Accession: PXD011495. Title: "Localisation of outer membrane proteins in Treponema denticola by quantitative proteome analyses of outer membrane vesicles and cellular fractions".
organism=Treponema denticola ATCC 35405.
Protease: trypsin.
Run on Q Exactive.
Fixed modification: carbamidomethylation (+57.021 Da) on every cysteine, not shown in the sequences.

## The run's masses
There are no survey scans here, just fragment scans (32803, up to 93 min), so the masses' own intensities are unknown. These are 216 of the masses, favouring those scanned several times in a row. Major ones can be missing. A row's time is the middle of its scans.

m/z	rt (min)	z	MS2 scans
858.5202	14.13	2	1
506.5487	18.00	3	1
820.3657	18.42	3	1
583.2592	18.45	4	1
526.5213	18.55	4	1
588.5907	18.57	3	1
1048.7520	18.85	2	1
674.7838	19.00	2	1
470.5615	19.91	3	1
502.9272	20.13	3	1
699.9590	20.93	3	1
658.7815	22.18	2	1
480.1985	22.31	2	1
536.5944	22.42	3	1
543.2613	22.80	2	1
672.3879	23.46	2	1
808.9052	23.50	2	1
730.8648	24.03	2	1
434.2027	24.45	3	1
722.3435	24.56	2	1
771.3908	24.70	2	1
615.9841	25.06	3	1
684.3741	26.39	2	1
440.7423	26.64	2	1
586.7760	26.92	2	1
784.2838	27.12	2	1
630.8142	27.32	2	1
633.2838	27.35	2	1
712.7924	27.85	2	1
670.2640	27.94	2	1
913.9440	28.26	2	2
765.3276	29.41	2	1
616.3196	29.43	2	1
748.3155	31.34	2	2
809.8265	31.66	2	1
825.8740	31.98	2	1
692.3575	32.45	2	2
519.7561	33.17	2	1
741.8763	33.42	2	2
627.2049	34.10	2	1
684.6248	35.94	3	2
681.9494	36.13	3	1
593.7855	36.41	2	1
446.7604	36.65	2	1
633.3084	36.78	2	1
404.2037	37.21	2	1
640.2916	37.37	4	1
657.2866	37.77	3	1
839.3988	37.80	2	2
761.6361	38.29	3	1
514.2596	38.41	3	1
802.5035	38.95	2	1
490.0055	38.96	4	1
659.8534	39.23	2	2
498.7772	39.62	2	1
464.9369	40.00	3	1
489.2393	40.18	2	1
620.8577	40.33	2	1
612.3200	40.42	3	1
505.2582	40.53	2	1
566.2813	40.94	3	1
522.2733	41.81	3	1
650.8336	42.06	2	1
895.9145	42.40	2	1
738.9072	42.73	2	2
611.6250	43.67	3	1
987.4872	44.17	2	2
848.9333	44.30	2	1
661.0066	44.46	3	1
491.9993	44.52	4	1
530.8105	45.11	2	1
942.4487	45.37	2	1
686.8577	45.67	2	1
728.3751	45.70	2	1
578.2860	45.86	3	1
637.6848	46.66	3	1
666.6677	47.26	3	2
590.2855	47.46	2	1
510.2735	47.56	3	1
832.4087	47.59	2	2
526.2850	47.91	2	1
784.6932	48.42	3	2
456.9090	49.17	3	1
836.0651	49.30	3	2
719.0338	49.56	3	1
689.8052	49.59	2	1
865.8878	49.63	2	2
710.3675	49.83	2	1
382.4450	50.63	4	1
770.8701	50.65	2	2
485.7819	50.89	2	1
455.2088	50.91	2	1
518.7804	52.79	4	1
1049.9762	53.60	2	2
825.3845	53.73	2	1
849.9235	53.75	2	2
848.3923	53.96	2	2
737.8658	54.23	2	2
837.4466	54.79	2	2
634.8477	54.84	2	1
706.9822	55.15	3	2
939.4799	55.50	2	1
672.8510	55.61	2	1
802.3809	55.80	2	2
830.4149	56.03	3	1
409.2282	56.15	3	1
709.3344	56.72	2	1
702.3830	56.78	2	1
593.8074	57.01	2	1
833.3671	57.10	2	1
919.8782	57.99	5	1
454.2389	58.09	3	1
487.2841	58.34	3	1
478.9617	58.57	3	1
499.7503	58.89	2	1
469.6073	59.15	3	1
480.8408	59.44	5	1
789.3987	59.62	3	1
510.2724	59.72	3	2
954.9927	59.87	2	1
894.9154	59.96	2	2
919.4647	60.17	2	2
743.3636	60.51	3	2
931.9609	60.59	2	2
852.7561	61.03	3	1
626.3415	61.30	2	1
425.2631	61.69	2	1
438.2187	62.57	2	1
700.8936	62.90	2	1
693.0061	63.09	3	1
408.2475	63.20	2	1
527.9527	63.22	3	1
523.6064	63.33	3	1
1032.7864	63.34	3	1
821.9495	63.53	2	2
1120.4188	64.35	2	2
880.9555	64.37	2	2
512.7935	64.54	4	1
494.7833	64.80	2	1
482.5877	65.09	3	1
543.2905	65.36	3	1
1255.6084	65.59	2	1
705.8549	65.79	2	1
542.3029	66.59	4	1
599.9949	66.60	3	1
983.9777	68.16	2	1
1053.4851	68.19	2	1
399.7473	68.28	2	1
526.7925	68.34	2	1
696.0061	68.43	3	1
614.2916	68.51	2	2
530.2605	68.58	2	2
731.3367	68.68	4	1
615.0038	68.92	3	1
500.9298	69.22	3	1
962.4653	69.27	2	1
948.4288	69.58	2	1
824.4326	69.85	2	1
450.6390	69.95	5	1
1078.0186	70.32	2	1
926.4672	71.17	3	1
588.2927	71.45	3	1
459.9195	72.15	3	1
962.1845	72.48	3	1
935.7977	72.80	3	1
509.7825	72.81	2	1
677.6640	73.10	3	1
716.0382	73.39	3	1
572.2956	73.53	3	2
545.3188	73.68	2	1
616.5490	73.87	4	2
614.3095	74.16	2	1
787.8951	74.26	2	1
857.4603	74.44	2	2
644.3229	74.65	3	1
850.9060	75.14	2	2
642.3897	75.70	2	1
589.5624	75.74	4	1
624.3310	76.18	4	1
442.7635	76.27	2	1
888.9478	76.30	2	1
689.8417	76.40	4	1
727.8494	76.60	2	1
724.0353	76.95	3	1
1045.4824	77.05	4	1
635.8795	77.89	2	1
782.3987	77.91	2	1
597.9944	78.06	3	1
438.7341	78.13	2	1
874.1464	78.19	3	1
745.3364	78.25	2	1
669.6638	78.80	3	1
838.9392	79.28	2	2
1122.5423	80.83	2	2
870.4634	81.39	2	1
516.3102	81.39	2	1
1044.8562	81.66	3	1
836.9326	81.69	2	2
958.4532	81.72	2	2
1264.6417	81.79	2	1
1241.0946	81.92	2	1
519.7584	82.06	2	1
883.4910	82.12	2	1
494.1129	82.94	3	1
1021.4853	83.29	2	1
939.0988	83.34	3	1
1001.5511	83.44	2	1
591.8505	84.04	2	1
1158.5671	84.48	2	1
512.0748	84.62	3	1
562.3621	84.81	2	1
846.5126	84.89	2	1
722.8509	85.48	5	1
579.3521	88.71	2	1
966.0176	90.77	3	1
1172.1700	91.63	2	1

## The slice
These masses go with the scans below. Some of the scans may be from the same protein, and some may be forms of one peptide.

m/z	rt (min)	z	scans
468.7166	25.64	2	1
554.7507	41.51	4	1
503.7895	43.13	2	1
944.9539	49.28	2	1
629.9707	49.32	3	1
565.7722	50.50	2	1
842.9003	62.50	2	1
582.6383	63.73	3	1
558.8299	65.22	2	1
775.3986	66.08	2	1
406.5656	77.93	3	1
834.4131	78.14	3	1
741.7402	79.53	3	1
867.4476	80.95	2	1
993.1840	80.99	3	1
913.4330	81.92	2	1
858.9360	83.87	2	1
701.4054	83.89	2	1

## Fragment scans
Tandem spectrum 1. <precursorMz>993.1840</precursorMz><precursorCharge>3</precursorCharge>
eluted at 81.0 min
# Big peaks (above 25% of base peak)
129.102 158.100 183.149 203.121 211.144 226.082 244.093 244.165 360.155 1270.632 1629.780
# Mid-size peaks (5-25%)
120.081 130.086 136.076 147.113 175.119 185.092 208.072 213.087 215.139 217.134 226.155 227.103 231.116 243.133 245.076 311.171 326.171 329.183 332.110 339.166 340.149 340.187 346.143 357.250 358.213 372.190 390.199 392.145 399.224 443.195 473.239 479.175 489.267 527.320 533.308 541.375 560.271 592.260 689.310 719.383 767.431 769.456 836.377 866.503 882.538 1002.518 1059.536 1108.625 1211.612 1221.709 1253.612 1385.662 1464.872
Marked peaks: 147.113: y1, 244.165: y2, 357.250: y3, 1464.872: y13, 231.116: b2, 346.143: b3, 443.195: b4, 129.102: y1-H2O, 130.086: y1-NH3, 226.155: y2-H2O, 203.121: a2, 326.171: internal DPI, 332.110: internal SDE, 340.187: internal PEI, 358.213: internal PIF, 372.190: internal EFL-H2O, 390.199: internal EFL, 392.145: internal DEF, 399.224: internal DIAV, 473.239: internal DPIF, 479.175: internal FSDE, 560.271: internal PIFSD, 689.310: internal PIFSDE, 120.081: F immonium
Likeliest peptide: MVDPIFSDEFLMSPEIKDIAVLEIPK picked at isotope +1 90%
Source protein: Uncharacterized protein (TDE_0022, Q73RR3)

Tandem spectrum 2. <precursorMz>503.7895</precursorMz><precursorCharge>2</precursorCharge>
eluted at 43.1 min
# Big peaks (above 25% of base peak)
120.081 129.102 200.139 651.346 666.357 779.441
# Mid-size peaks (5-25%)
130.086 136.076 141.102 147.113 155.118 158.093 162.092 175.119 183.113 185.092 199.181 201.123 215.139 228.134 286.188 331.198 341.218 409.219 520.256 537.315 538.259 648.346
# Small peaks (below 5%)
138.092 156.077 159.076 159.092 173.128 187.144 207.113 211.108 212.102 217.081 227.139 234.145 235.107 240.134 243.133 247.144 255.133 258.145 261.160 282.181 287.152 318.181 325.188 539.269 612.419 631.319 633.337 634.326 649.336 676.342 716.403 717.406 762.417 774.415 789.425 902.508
Marked peaks: 147.113: y1, 537.315: y4, 666.357: y5, 779.441: y6, 228.134: b2, 341.218: b3, 129.102: y1-H2O, 130.086: y1-NH3, 286.188: y2-NH3, 648.346: y5-H2O, 649.336: y5-NH3, 762.417: y6-NH3, 211.108: b2-NH3, 200.139: a2, 207.113: internal SF-CO, 215.139: internal IE-CO, 217.081: internal ES, 235.107: internal SF, 243.133: internal IE, 520.256: internal ESFR, 120.081: F immonium
Likeliest peptide: NLIESFRK 98%
Source protein: Uncharacterized protein (TDE_0022, Q73RR3)

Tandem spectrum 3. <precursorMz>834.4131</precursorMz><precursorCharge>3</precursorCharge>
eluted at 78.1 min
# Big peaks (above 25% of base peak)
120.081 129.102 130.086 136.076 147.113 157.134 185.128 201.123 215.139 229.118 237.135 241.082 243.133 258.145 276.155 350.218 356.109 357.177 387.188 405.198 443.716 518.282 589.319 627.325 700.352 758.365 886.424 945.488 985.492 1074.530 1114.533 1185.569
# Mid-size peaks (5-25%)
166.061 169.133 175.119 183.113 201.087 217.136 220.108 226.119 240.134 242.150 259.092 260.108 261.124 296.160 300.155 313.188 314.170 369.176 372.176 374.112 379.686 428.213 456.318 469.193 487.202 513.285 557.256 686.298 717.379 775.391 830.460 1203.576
Marked peaks: 147.113: y1, 276.155: y2, 405.198: y3, 518.282: y4, 589.319: y5, 717.379: y6, 830.460: y7, 945.488: y8, 1074.530: y9, 1203.576: y10, 237.135: b2, 350.218: b3, 513.285: b4, 627.325: b5, 314.170: b5++, 758.365: b6, 379.686: b6++, 886.424: b7, 443.716: b7++, 985.492: b8, 1114.533: b9, 1185.569: b10, 129.102: y1-H2O, 130.086: y1-NH3, 258.145: y2-H2O, 387.188: y3-H2O, 700.352: y6-NH3, 157.134: internal AL-CO, 185.128: internal AL, 201.087: internal EA, 201.123: internal VE-CO, 215.139: internal LE-CO, 229.118: internal VE, 241.082: internal EE-H2O, 242.150: internal LQ, 243.133: internal LE, 259.092: internal EE, 260.108: internal MQ, 300.155: internal VEA, 313.188: internal LQA, 357.177: internal QVE, 372.176: internal LEE, 428.213: internal QVEA, 487.202: internal LEED, 136.076: Y immonium
Likeliest peptide: VHLYNMQVEALEEDLQAIEEK 99%
Source protein: Uncharacterized protein (TDE_0605, Q73Q39)

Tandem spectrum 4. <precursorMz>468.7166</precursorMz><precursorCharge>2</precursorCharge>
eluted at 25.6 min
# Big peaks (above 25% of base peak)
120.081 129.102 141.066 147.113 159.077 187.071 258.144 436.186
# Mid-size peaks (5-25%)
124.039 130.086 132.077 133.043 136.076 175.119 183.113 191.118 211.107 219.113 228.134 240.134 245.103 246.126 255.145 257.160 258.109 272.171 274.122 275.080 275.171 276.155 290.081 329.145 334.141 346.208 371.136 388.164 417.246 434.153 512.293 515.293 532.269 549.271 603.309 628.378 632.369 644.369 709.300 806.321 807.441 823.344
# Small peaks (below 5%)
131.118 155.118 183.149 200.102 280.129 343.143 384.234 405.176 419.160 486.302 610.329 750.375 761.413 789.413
Marked peaks: 147.113: y1, 276.155: y2, 436.186: y3, 549.271: y4, 709.300: y5, 823.344: y6, 228.134: b2, 388.164: b3, 129.102: y1-H2O, 130.086: y1-NH3, 258.144: y2-H2O, 419.160: y3-NH3, 806.321: y6-NH3, 211.107: b2-NH3, 371.136: b3-NH3, 434.153: internal CLC, 133.043: C(cam) immonium
Likeliest peptide: INCLCEK 99%
Source protein: Uncharacterized protein (TDE_0022, Q73RR3)

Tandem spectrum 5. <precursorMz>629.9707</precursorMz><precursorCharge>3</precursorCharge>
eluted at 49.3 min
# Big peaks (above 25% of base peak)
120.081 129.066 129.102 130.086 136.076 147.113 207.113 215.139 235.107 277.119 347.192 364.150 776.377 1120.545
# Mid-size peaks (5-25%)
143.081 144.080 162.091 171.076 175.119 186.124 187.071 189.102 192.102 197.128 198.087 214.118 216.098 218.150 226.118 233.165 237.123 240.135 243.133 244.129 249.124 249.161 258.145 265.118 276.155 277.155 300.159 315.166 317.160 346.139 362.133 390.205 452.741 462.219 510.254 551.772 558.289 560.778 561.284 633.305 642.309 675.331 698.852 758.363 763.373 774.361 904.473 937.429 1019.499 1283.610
Marked peaks: 147.113: y1, 276.155: y2, 347.192: y3, 462.219: y4, 561.284: y5, 675.331: y6, 776.377: y7, 904.473: y8, 452.741: y8++, 1019.499: y9, 510.254: y9++, 1120.545: y10, 560.778: y10++, 1283.610: y11, 642.309: y11++, 698.852: y12++, 763.373: y13++, 129.066: b2, 216.098: b3, 129.102: y1-H2O, 130.086: y1-NH3, 258.145: y2-H2O, 758.363: y7-H2O, 551.772: y10-H2O++, 633.305: y11-H2O++, 198.087: b3-H2O, 186.124: internal NV-CO, 187.071: internal DA, 207.113: internal SF-CO, 214.118: internal NV, 215.139: internal EI-CO, 235.107: internal SF, 237.123: internal YT-CO, 243.133: internal EI, 244.129: internal DK, 249.124: internal FE-CO, 249.161: internal IY-CO, 265.118: internal YT, 277.119: internal FE, 277.155: internal IY, 315.166: internal TNV, 346.139: internal SFE-H2O, 364.150: internal SFE, 390.205: internal FEI, 120.081: F immonium, 136.076: Y immonium
Likeliest peptide: GASFEIYTDKTNVDAEK 99%
Source protein: Uncharacterized protein (TDE_0022, Q73RR3)

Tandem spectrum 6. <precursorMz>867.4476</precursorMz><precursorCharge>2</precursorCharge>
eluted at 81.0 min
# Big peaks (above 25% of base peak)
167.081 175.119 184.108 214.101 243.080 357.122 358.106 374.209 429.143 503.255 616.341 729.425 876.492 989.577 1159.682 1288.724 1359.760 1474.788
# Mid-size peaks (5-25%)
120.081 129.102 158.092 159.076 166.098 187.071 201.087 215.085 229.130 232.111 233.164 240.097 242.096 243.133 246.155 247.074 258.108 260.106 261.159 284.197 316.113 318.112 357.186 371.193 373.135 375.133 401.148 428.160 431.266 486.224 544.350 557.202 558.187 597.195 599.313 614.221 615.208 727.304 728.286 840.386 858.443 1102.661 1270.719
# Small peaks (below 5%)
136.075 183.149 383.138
Marked peaks: 175.119: y1, 246.155: y2, 503.255: y4, 616.341: y5, 729.425: y6, 876.492: y7, 989.577: y8, 1102.661: y9, 1159.682: y10, 1288.724: y11, 1359.760: y12, 1474.788: y13, 260.106: b2, 375.133: b3, 158.092: y1-NH3, 229.130: y2-NH3, 357.186: y3-NH3, 599.313: y5-NH3, 1270.719: y11-H2O, 242.096: b2-H2O, 243.080: b2-NH3, 357.122: b3-H2O, 358.106: b3-NH3, 428.160: b4-H2O, 429.143: b4-NH3, 557.202: b5-H2O, 558.187: b5-NH3, 614.221: b6-H2O, 615.208: b6-NH3, 727.304: b7-H2O, 728.286: b7-NH3, 840.386: b8-H2O, 232.111: a2, 858.443: precursor-H2O++, 159.076: internal DA-CO, 187.071: internal DA, 201.087: internal AE, 233.164: internal LF-CO, 240.097: internal EQ-H2O, 243.133: internal IE, 247.074: internal MD, 258.108: internal EQ, 261.159: internal LF, 284.197: internal GLL, 316.113: internal DAE, 318.112: internal MDA, 371.193: internal IEQ, 373.135: internal DAEG, 431.266: internal GLLF, 120.081: F immonium
Likeliest peptide: QMDAEGLLFLIEQAR 99%
Source protein: Uncharacterized protein (TDE_0605, Q73Q39)

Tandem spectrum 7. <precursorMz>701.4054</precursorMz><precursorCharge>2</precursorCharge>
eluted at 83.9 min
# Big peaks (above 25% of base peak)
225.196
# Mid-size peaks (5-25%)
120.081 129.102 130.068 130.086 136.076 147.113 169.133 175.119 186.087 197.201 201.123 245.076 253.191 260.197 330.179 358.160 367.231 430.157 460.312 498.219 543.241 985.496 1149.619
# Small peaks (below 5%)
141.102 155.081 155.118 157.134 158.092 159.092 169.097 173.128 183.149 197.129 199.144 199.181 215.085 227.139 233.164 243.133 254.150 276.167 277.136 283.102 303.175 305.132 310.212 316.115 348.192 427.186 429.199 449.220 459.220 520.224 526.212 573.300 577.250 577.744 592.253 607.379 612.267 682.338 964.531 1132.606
Marked peaks: 147.113: y1, 260.197: y2, 460.312: y4, 607.379: y5, 964.531: y8, 1149.619: y10, 253.191: b2, 367.231: b3, 682.338: b6, 129.102: y1-H2O, 130.086: y1-NH3, 225.196: a2, 158.092: internal NA-CO, 173.128: internal SI-CO, 186.087: internal NA, 201.123: internal SI, 243.133: internal EL, 245.076: internal DE, 316.115: internal ADE, 330.179: internal LFS-H2O, 348.192: internal LFS, 358.160: internal DEL, 429.199: internal ADEL, 430.157: internal NADE, 120.081: F immonium
Likeliest peptide: (+26)-LINADELFSILK 90%
Source protein: Uncharacterized protein (TDE_0605, Q73Q39)

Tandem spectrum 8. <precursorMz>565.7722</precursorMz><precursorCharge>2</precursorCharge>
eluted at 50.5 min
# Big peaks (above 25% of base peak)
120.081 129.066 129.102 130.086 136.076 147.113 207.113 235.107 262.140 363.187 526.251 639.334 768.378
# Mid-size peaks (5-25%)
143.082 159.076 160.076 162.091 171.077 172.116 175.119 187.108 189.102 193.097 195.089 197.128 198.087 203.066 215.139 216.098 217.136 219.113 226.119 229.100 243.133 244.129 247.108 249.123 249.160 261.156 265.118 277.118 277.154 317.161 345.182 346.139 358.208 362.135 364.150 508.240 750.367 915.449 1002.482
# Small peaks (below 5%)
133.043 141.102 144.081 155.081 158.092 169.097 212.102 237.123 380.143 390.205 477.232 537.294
Compared with scan 5, this peptide measures about 757.36 Da lighter. Shared peaks include that scan's b2, b3 and y1. Shifted by that mass: that scan's y9 to 262.140 (y2 here), y10 to 363.187 (y3 here), y11 to 526.251 (y4 here).
Marked peaks: 147.113: y1, 262.140: y2, 363.187: y3, 526.251: y4, 639.334: y5, 768.378: y6, 915.449: y7, 1002.482: y8, 129.066: b2, 216.098: b3, 129.102: y1-H2O, 130.086: y1-NH3, 244.129: y2-H2O, 508.240: y4-H2O, 750.367: y6-H2O, 198.087: b3-H2O, 159.076: internal AS, 207.113: internal SF-CO, 215.139: internal EI-CO, 235.107: internal SF, 237.123: internal YT-CO, 243.133: internal EI, 247.108: internal YT-H2O, 249.123: internal FE-CO, 249.160: internal IY-CO, 265.118: internal YT, 277.118: internal FE, 277.154: internal IY, 346.139: internal SFE-H2O, 362.135: internal YTD-H2O, 364.150: internal SFE, 380.143: internal YTD, 390.205: internal FEI, 477.232: internal SFEI, 120.081: F immonium, 136.076: Y immonium
Likeliest peptide: GASFEIYTDK 99%
Source protein: Uncharacterized protein (TDE_0022, Q73RR3)

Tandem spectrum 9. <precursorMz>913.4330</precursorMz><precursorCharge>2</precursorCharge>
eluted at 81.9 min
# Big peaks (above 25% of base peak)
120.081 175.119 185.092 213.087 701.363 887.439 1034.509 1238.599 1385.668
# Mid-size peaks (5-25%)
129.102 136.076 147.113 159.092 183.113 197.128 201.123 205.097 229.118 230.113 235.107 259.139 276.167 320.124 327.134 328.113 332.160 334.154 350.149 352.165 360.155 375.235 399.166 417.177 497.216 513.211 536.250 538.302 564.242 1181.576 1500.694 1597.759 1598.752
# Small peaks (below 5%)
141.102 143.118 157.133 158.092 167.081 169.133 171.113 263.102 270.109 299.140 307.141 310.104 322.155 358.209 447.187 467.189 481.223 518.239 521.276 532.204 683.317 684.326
Marked peaks: 175.119: y1, 276.167: y2, 375.235: y3, 538.302: y4, 701.363: y5, 887.439: y6, 1034.509: y7, 1181.576: y8, 1238.599: y9, 1385.668: y10, 1500.694: y11, 1597.759: y12, 229.118: b2, 158.092: y1-NH3, 259.139: y2-NH3, 358.209: y3-NH3, 521.276: y4-NH3, 201.123: a2, 185.092: internal DP-CO, 205.097: internal FG, 213.087: internal DP, 235.107: internal DF-CO, 263.102: internal DF, 299.140: internal YY-CO, 320.124: internal DFG, 322.155: internal WY-CO, 327.134: internal YY, 328.113: internal DPD, 334.154: internal FW, 350.149: internal WY, 352.165: internal FGF, 360.155: internal PDF, 417.177: internal PDFG, 467.189: internal DFGF, 481.223: internal FFW, 497.216: internal FWY, 513.211: internal WYY, 564.242: internal PDFGF, 120.081: F immonium, 136.076: Y immonium, 159.092: W immonium, 1598.752: y12 iso1
Likeliest peptide: IDPDFGFFWYYVTR 99%
Source protein: Uncharacterized protein (TDE_0022, Q73RR3)

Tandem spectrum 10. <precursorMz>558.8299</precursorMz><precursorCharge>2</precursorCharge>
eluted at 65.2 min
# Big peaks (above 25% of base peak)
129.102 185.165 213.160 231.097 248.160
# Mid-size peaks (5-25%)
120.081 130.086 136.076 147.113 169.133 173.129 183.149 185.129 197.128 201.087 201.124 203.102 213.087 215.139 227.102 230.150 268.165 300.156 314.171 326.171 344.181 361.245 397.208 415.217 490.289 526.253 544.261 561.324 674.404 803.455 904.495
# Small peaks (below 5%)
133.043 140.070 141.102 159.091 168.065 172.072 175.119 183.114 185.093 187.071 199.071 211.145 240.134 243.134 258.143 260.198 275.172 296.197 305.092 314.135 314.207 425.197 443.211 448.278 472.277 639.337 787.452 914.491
Marked peaks: 147.113: y1, 248.160: y2, 361.245: y3, 490.289: y4, 561.324: y5, 674.404: y6, 803.455: y7, 904.495: y8, 213.160: b2, 314.207: b3, 129.102: y1-H2O, 130.086: y1-NH3, 230.150: y2-H2O, 472.277: y4-H2O, 296.197: b3-H2O, 185.165: a2, 173.129: internal VT-CO, 183.114: internal VT-H2O, 185.129: internal LA, 197.128: internal LT-H2O, 201.087: internal AE, 201.124: internal VT, 203.102: internal TE-CO, 213.087: internal TE-H2O, 215.139: internal LT, 231.097: internal TE, 243.134: internal EL, 314.171: internal ELA, 326.171: internal TEL-H2O, 344.181: internal TEL, 415.217: internal TELA, 443.211: internal ELAE
Likeliest peptide: LVTELAELTK 99%
Source protein: Uncharacterized protein (TDE_0605, Q73Q39)

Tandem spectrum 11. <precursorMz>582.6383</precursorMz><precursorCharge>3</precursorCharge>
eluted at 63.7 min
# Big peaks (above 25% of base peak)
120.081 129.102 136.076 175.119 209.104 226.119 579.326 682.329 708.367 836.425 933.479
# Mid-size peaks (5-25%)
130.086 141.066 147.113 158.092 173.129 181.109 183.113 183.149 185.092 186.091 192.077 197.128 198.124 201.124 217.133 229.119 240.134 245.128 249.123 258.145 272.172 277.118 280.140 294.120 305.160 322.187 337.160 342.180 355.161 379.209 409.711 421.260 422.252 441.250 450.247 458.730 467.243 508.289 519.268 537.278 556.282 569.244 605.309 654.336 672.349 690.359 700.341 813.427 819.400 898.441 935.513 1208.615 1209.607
Marked peaks: 175.119: y1, 322.187: y2, 421.260: y3, 508.289: y4, 579.326: y5, 708.367: y6, 836.425: y7, 933.479: y8, 467.243: y8++, 209.104: b2, 280.140: b3, 337.160: b4, 450.247: b5, 537.278: b6, 700.341: b7, 813.427: b8, 158.092: y1-NH3, 305.160: y2-NH3, 690.359: y6-H2O, 819.400: y7-NH3, 409.711: y7-H2O++, 458.730: y8-NH3++, 519.268: b6-H2O, 682.329: b7-H2O, 181.109: a2, 422.252: a5, 672.349: a7, 173.129: internal IS-CO, 183.113: internal IS-H2O, 198.124: internal PQ-CO, 201.124: internal IS, 226.119: internal PQ, 240.134: internal GIS-H2O, 258.145: internal GIS, 355.161: internal PQE, 379.209: internal HAGI, 120.081: F immonium, 136.076: Y immonium
Likeliest peptide: AHAGISYLPQEASVFR 99%
Source protein: ABC transporter, ATP-binding protein (TDE_0644, Q73Q00)

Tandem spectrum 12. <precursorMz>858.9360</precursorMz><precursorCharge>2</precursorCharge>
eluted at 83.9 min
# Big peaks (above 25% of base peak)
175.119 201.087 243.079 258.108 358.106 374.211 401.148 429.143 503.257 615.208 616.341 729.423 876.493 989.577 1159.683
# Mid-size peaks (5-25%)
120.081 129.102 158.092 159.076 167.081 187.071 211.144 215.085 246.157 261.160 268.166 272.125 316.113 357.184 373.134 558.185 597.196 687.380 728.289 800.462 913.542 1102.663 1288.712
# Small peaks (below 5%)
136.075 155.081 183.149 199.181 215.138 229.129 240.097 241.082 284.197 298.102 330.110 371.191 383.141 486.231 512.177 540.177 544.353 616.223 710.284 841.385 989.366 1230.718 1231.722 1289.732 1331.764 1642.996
Against scan 6, the neutral mass is about 17.02 Da lighter. Shared peaks include that scan's y4, y5, y6, y7, y8, y9, y10 and y11. Moved by the same mass: that scan's b2 to 243.079, b3 to 358.106.
Marked peaks: 175.119: y1, 246.157: y2, 374.211: y3, 503.257: y4, 616.341: y5, 729.423: y6, 876.493: y7, 989.577: y8, 1102.663: y9, 1159.683: y10, 1288.712: y11, 243.079: b2, 358.106: b3, 429.143: b4, 558.185: b5, 615.208: b6, 728.289: b7, 158.092: y1-NH3, 229.129: y2-NH3, 357.184: y3-NH3, 486.231: y4-NH3, 540.177: b5-H2O, 597.196: b6-H2O, 710.284: b7-H2O, 215.085: a2, 330.110: a3, 401.148: a4, 159.076: internal DA-CO, 187.071: internal DA, 240.097: internal EQ-H2O, 258.108: internal EQ, 261.160: internal LF, 284.197: internal GLL, 298.102: internal DAE-H2O, 316.113: internal DAE, 371.191: internal IEQ, 373.134: internal DAEG, 120.081: F immonium
Likeliest peptide: (pyro)-QMDAEGLLFLIEQAR 99%
Source protein: Uncharacterized protein (TDE_0605, Q73Q39)
Likely also present: EAALTAFVLIALQEAR, 2+, precursor 858.49. Ions: 201.087: b2, 272.125: b3, 687.380: y6, 800.462: y7, 913.542: y8, 1230.718: y11, 1331.764: y12

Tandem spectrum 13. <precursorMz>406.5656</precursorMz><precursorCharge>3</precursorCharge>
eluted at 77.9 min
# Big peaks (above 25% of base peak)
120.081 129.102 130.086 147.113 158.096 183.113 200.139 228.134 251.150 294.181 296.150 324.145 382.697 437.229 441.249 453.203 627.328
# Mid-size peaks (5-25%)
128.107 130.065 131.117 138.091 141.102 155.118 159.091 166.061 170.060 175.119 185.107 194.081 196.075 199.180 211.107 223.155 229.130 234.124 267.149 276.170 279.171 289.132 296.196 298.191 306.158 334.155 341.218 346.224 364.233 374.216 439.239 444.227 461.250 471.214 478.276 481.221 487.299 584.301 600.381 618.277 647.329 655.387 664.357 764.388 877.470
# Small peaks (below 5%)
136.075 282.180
Marked peaks: 147.113: y1, 294.181: y2, 441.249: y3, 627.328: y4, 764.388: y5, 382.697: y5++, 877.470: y6, 439.239: y6++, 228.134: b2, 341.218: b3, 129.102: y1-H2O, 130.086: y1-NH3, 276.170: y2-H2O, 211.107: b2-NH3, 200.139: a2, 223.155: internal IH-CO, 251.150: internal IH, 296.150: internal HW-CO, 306.158: internal WF-CO, 324.145: internal HW, 334.155: internal WF, 364.233: internal LIH, 437.229: internal IHW, 471.214: internal HWF, 478.276: internal NLIH, 481.221: internal WFF, 584.301: internal IHWF, 120.081: F immonium, 159.091: W immonium
Likeliest peptide: LNLIHWFFK 99%
Source protein: Uncharacterized protein (TDE_0605, Q73Q39)

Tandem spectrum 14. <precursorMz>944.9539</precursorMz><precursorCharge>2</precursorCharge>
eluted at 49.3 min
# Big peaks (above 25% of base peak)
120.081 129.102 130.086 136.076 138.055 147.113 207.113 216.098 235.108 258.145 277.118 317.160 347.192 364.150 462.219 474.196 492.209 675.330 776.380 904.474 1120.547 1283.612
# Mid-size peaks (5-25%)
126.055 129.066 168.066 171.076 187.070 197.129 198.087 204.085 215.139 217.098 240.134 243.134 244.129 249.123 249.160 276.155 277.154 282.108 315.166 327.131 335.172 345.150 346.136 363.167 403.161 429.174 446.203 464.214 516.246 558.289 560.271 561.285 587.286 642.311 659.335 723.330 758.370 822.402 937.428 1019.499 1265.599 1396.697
Marked peaks: 147.113: y1, 276.155: y2, 347.192: y3, 462.219: y4, 561.285: y5, 675.330: y6, 776.380: y7, 904.474: y8, 1019.499: y9, 1120.547: y10, 1283.612: y11, 642.311: y11++, 1396.697: y12, 129.066: b2, 216.098: b3, 363.167: b4, 492.209: b5, 129.102: y1-H2O, 130.086: y1-NH3, 258.145: y2-H2O, 758.370: y7-H2O, 1265.599: y11-H2O, 198.087: b3-H2O, 474.196: b5-H2O, 587.286: b6-H2O, 335.172: a4, 464.214: a5, 187.070: internal DA, 207.113: internal SF-CO, 215.139: internal EI-CO, 217.098: internal SF-H2O, 235.108: internal SF, 243.134: internal EI, 244.129: internal DK, 249.123: internal FE-CO, 249.160: internal IY-CO, 277.118: internal FE, 277.154: internal IY, 315.166: internal TNV, 364.150: internal SFE, 120.081: F immonium, 136.076: Y immonium
Likeliest peptide: GASFEIYTDKTNVDAEK picked at isotope +1 99%
Source protein: Uncharacterized protein (TDE_0022, Q73RR3)

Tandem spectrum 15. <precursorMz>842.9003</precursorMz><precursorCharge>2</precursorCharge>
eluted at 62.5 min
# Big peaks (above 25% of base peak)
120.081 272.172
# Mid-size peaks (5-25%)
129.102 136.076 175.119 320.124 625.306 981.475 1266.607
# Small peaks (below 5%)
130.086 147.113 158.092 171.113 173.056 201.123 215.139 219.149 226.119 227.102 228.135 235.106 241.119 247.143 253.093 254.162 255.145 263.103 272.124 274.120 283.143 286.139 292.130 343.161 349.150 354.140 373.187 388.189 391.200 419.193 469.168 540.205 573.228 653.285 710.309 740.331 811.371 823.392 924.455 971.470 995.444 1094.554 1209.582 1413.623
Marked peaks: 175.119: y1, 272.172: y2, 625.306: y5, 740.331: y6, 811.371: y7, 924.455: y8, 981.475: y9, 1094.554: y10, 1209.582: y11, 1266.607: y12, 173.056: b2, 320.124: b3, 419.193: b4, 1413.623: b14, 158.092: y1-NH3, 254.162: y2-H2O, 255.145: y2-NH3, 573.228: b6-H2O, 292.130: a3, 391.200: a4, 171.113: internal LG, 219.149: internal FV-CO, 235.106: internal DF-CO, 247.143: internal FV, 253.093: internal HD, 263.103: internal DF, 272.124: internal VGD, 286.139: internal GDL, 343.161: internal GDLG, 354.140: internal DTH, 469.168: internal DTHD, 120.081: F immonium
Likeliest peptide: GDFVGDLGLADTHDPR 99%
Source protein: Uncharacterized protein (TDE_0605, Q73Q39)

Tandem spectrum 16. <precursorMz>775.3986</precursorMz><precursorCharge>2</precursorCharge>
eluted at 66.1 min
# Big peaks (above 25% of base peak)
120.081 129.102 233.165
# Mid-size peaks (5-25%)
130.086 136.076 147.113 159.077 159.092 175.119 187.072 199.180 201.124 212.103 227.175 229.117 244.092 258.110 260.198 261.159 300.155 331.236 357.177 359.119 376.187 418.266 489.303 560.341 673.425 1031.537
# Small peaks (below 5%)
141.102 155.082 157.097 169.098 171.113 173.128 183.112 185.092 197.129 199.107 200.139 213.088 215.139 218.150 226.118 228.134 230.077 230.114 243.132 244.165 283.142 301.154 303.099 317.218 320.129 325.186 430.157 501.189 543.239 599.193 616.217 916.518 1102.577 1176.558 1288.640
Marked peaks: 147.113: y1, 260.198: y2, 331.236: y3, 418.266: y4, 489.303: y5, 560.341: y6, 673.425: y7, 916.518: y9, 1031.537: y10, 1102.577: y11, 1288.640: y13, 261.159: b2, 376.187: b3, 129.102: y1-H2O, 130.086: y1-NH3, 233.165: a2, 159.077: internal AS, 187.072: internal DA, 201.124: internal ID-CO, 212.103: internal AAS-H2O, 215.139: internal EI-CO, 229.117: internal ID, 230.077: internal DN, 230.114: internal AAS, 243.132: internal EI, 244.092: internal NE, 258.110: internal DAA, 300.155: internal IDA, 357.177: internal NEI, 359.119: internal DNE, 430.157: internal ADNE, 120.081: F immonium
Likeliest peptide: FIDAADNEIAASALK picked at isotope +1 99%
Source protein: Uncharacterized protein (TDE_0022, Q73RR3)

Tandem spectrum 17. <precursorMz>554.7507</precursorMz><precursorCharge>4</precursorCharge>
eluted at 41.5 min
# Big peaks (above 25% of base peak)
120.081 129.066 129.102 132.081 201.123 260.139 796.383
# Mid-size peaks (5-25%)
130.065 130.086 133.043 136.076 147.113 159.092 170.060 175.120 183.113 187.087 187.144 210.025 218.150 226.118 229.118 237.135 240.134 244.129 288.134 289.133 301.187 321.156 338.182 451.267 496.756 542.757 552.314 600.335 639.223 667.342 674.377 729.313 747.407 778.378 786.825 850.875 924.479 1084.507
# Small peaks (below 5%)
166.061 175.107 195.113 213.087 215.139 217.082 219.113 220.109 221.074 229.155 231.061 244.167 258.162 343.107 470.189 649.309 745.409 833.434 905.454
Marked peaks: 175.120: y1, 338.182: y2, 451.267: y3, 552.314: y4, 667.342: y5, 796.383: y6, 924.479: y7, 1084.507: y8, 542.757: y8++, 729.313: y11++, 786.825: y12++, 850.875: y13++, 288.134: b2, 321.156: y2-NH3, 778.378: y6-H2O, 260.139: a2, 133.043: C(cam) immonium, 136.076: Y immonium, 159.092: W immonium
Likeliest peptide: TWVEKDDEECKEDTLYR 99%
Source protein: Uncharacterized protein (TDE_0022, Q73RR3)

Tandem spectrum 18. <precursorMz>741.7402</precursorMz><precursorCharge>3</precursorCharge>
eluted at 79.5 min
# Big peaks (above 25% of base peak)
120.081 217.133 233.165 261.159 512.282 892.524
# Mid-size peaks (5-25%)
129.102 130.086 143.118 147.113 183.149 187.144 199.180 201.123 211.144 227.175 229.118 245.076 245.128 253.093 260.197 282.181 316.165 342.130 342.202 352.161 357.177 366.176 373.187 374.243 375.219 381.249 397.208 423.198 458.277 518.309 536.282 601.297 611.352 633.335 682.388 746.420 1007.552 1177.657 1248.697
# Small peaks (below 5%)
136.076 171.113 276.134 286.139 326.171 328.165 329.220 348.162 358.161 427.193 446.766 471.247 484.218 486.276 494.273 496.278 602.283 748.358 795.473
Marked peaks: 147.113: y1, 260.197: y2, 375.219: y3, 512.282: y4, 611.352: y5, 682.388: y6, 795.473: y7, 892.524: y8, 446.766: y8++, 1007.552: y9, 1177.657: y11, 1248.697: y12, 261.159: b2, 374.243: b3, 129.102: y1-H2O, 130.086: y1-NH3, 494.273: y4-H2O, 233.165: a2, 143.118: internal GI-CO, 171.113: internal GI, 183.149: internal PI-CO, 199.180: internal LL-CO, 201.123: internal LD-CO, 211.144: internal PI, 217.133: internal PF-CO, 227.175: internal LL, 229.118: internal LD, 245.076: internal DE, 245.128: internal PF, 253.093: internal HD, 276.134: internal FAG, 282.181: internal PIA, 286.139: internal GID, 316.165: internal PFA, 326.171: internal IDP, 342.130: internal DEP, 342.202: internal LLD, 352.161: internal VHD, 357.177: internal AGID, 358.161: internal LDE, 366.176: internal HDI, 373.187: internal PFAG, 381.249: internal PIAV, 397.208: internal DPIA, 423.198: internal AVHD, 471.247: internal LLDE, 518.309: internal PIAVH, 601.297: internal PFAGID, 633.335: internal PIAVHD, 120.081: F immonium
Likeliest peptide: FLLLDEPFAGIDPIAVHDIK 99%
Source protein: ABC transporter, ATP-binding protein (TDE_0644, Q73Q00)

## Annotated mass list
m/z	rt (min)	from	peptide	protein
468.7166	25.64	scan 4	INCLCEK	Uncharacterized protein (Q73RR3)
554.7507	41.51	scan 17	TWVEKDDEECKEDTLYR	Uncharacterized protein (Q73RR3)
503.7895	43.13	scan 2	NLIESFRK	Uncharacterized protein (Q73RR3)
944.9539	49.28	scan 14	GASFEIYTDKTNVDAEK picked at isotope +1	Uncharacterized protein (Q73RR3)
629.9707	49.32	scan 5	GASFEIYTDKTNVDAEK	Uncharacterized protein (Q73RR3)
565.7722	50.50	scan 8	GASFEIYTDK	Uncharacterized protein (Q73RR3)
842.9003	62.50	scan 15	GDFVGDLGLADTHDPR	Uncharacterized protein (Q73Q39)
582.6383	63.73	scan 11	AHAGISYLPQEASVFR	ABC transporter, ATP-binding protein (Q73Q00)
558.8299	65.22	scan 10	LVTELAELTK	Uncharacterized protein (Q73Q39)
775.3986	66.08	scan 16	FIDAADNEIAASALK picked at isotope +1	Uncharacterized protein (Q73RR3)
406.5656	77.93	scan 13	LNLIHWFFK	Uncharacterized protein (Q73Q39)
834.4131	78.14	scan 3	VHLYNMQVEALEEDLQAIEEK	Uncharacterized protein (Q73Q39)
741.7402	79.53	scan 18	FLLLDEPFAGIDPIAVHDIK	ABC transporter, ATP-binding protein (Q73Q00)
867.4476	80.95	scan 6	QMDAEGLLFLIEQAR	Uncharacterized protein (Q73Q39)
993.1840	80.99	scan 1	MVDPIFSDEFLMSPEIKDIAVLEIPK picked at isotope +1	Uncharacterized protein (Q73RR3)
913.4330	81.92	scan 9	IDPDFGFFWYYVTR	Uncharacterized protein (Q73RR3)
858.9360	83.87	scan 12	(pyro)-QMDAEGLLFLIEQAR	Uncharacterized protein (Q73Q39)
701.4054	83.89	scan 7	(+26)-LINADELFSILK	Uncharacterized protein (Q73Q39)

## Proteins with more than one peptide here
- Scans 1, 2, 4, 5, 8, 9, 14, 16 and 17: 8 peptides of Uncharacterized protein (TDE_0022, Q73RR3). These scans cover residues 1-41, 49-73, 82-105 and 150-163 of its 189 residues.
- Scans 3, 6, 7, 10, 12, 13 and 15: 6 peptides of Uncharacterized protein (TDE_0605, Q73Q39). These scans cover residues 46-91, 128-139, 152-160 and 163-178 of its 194 residues.
- Scans 11 and 18: 2 peptides of ABC transporter, ATP-binding protein (TDE_0644, Q73Q00). These scans cover residues 80-95 and 162-181 of its 245 residues.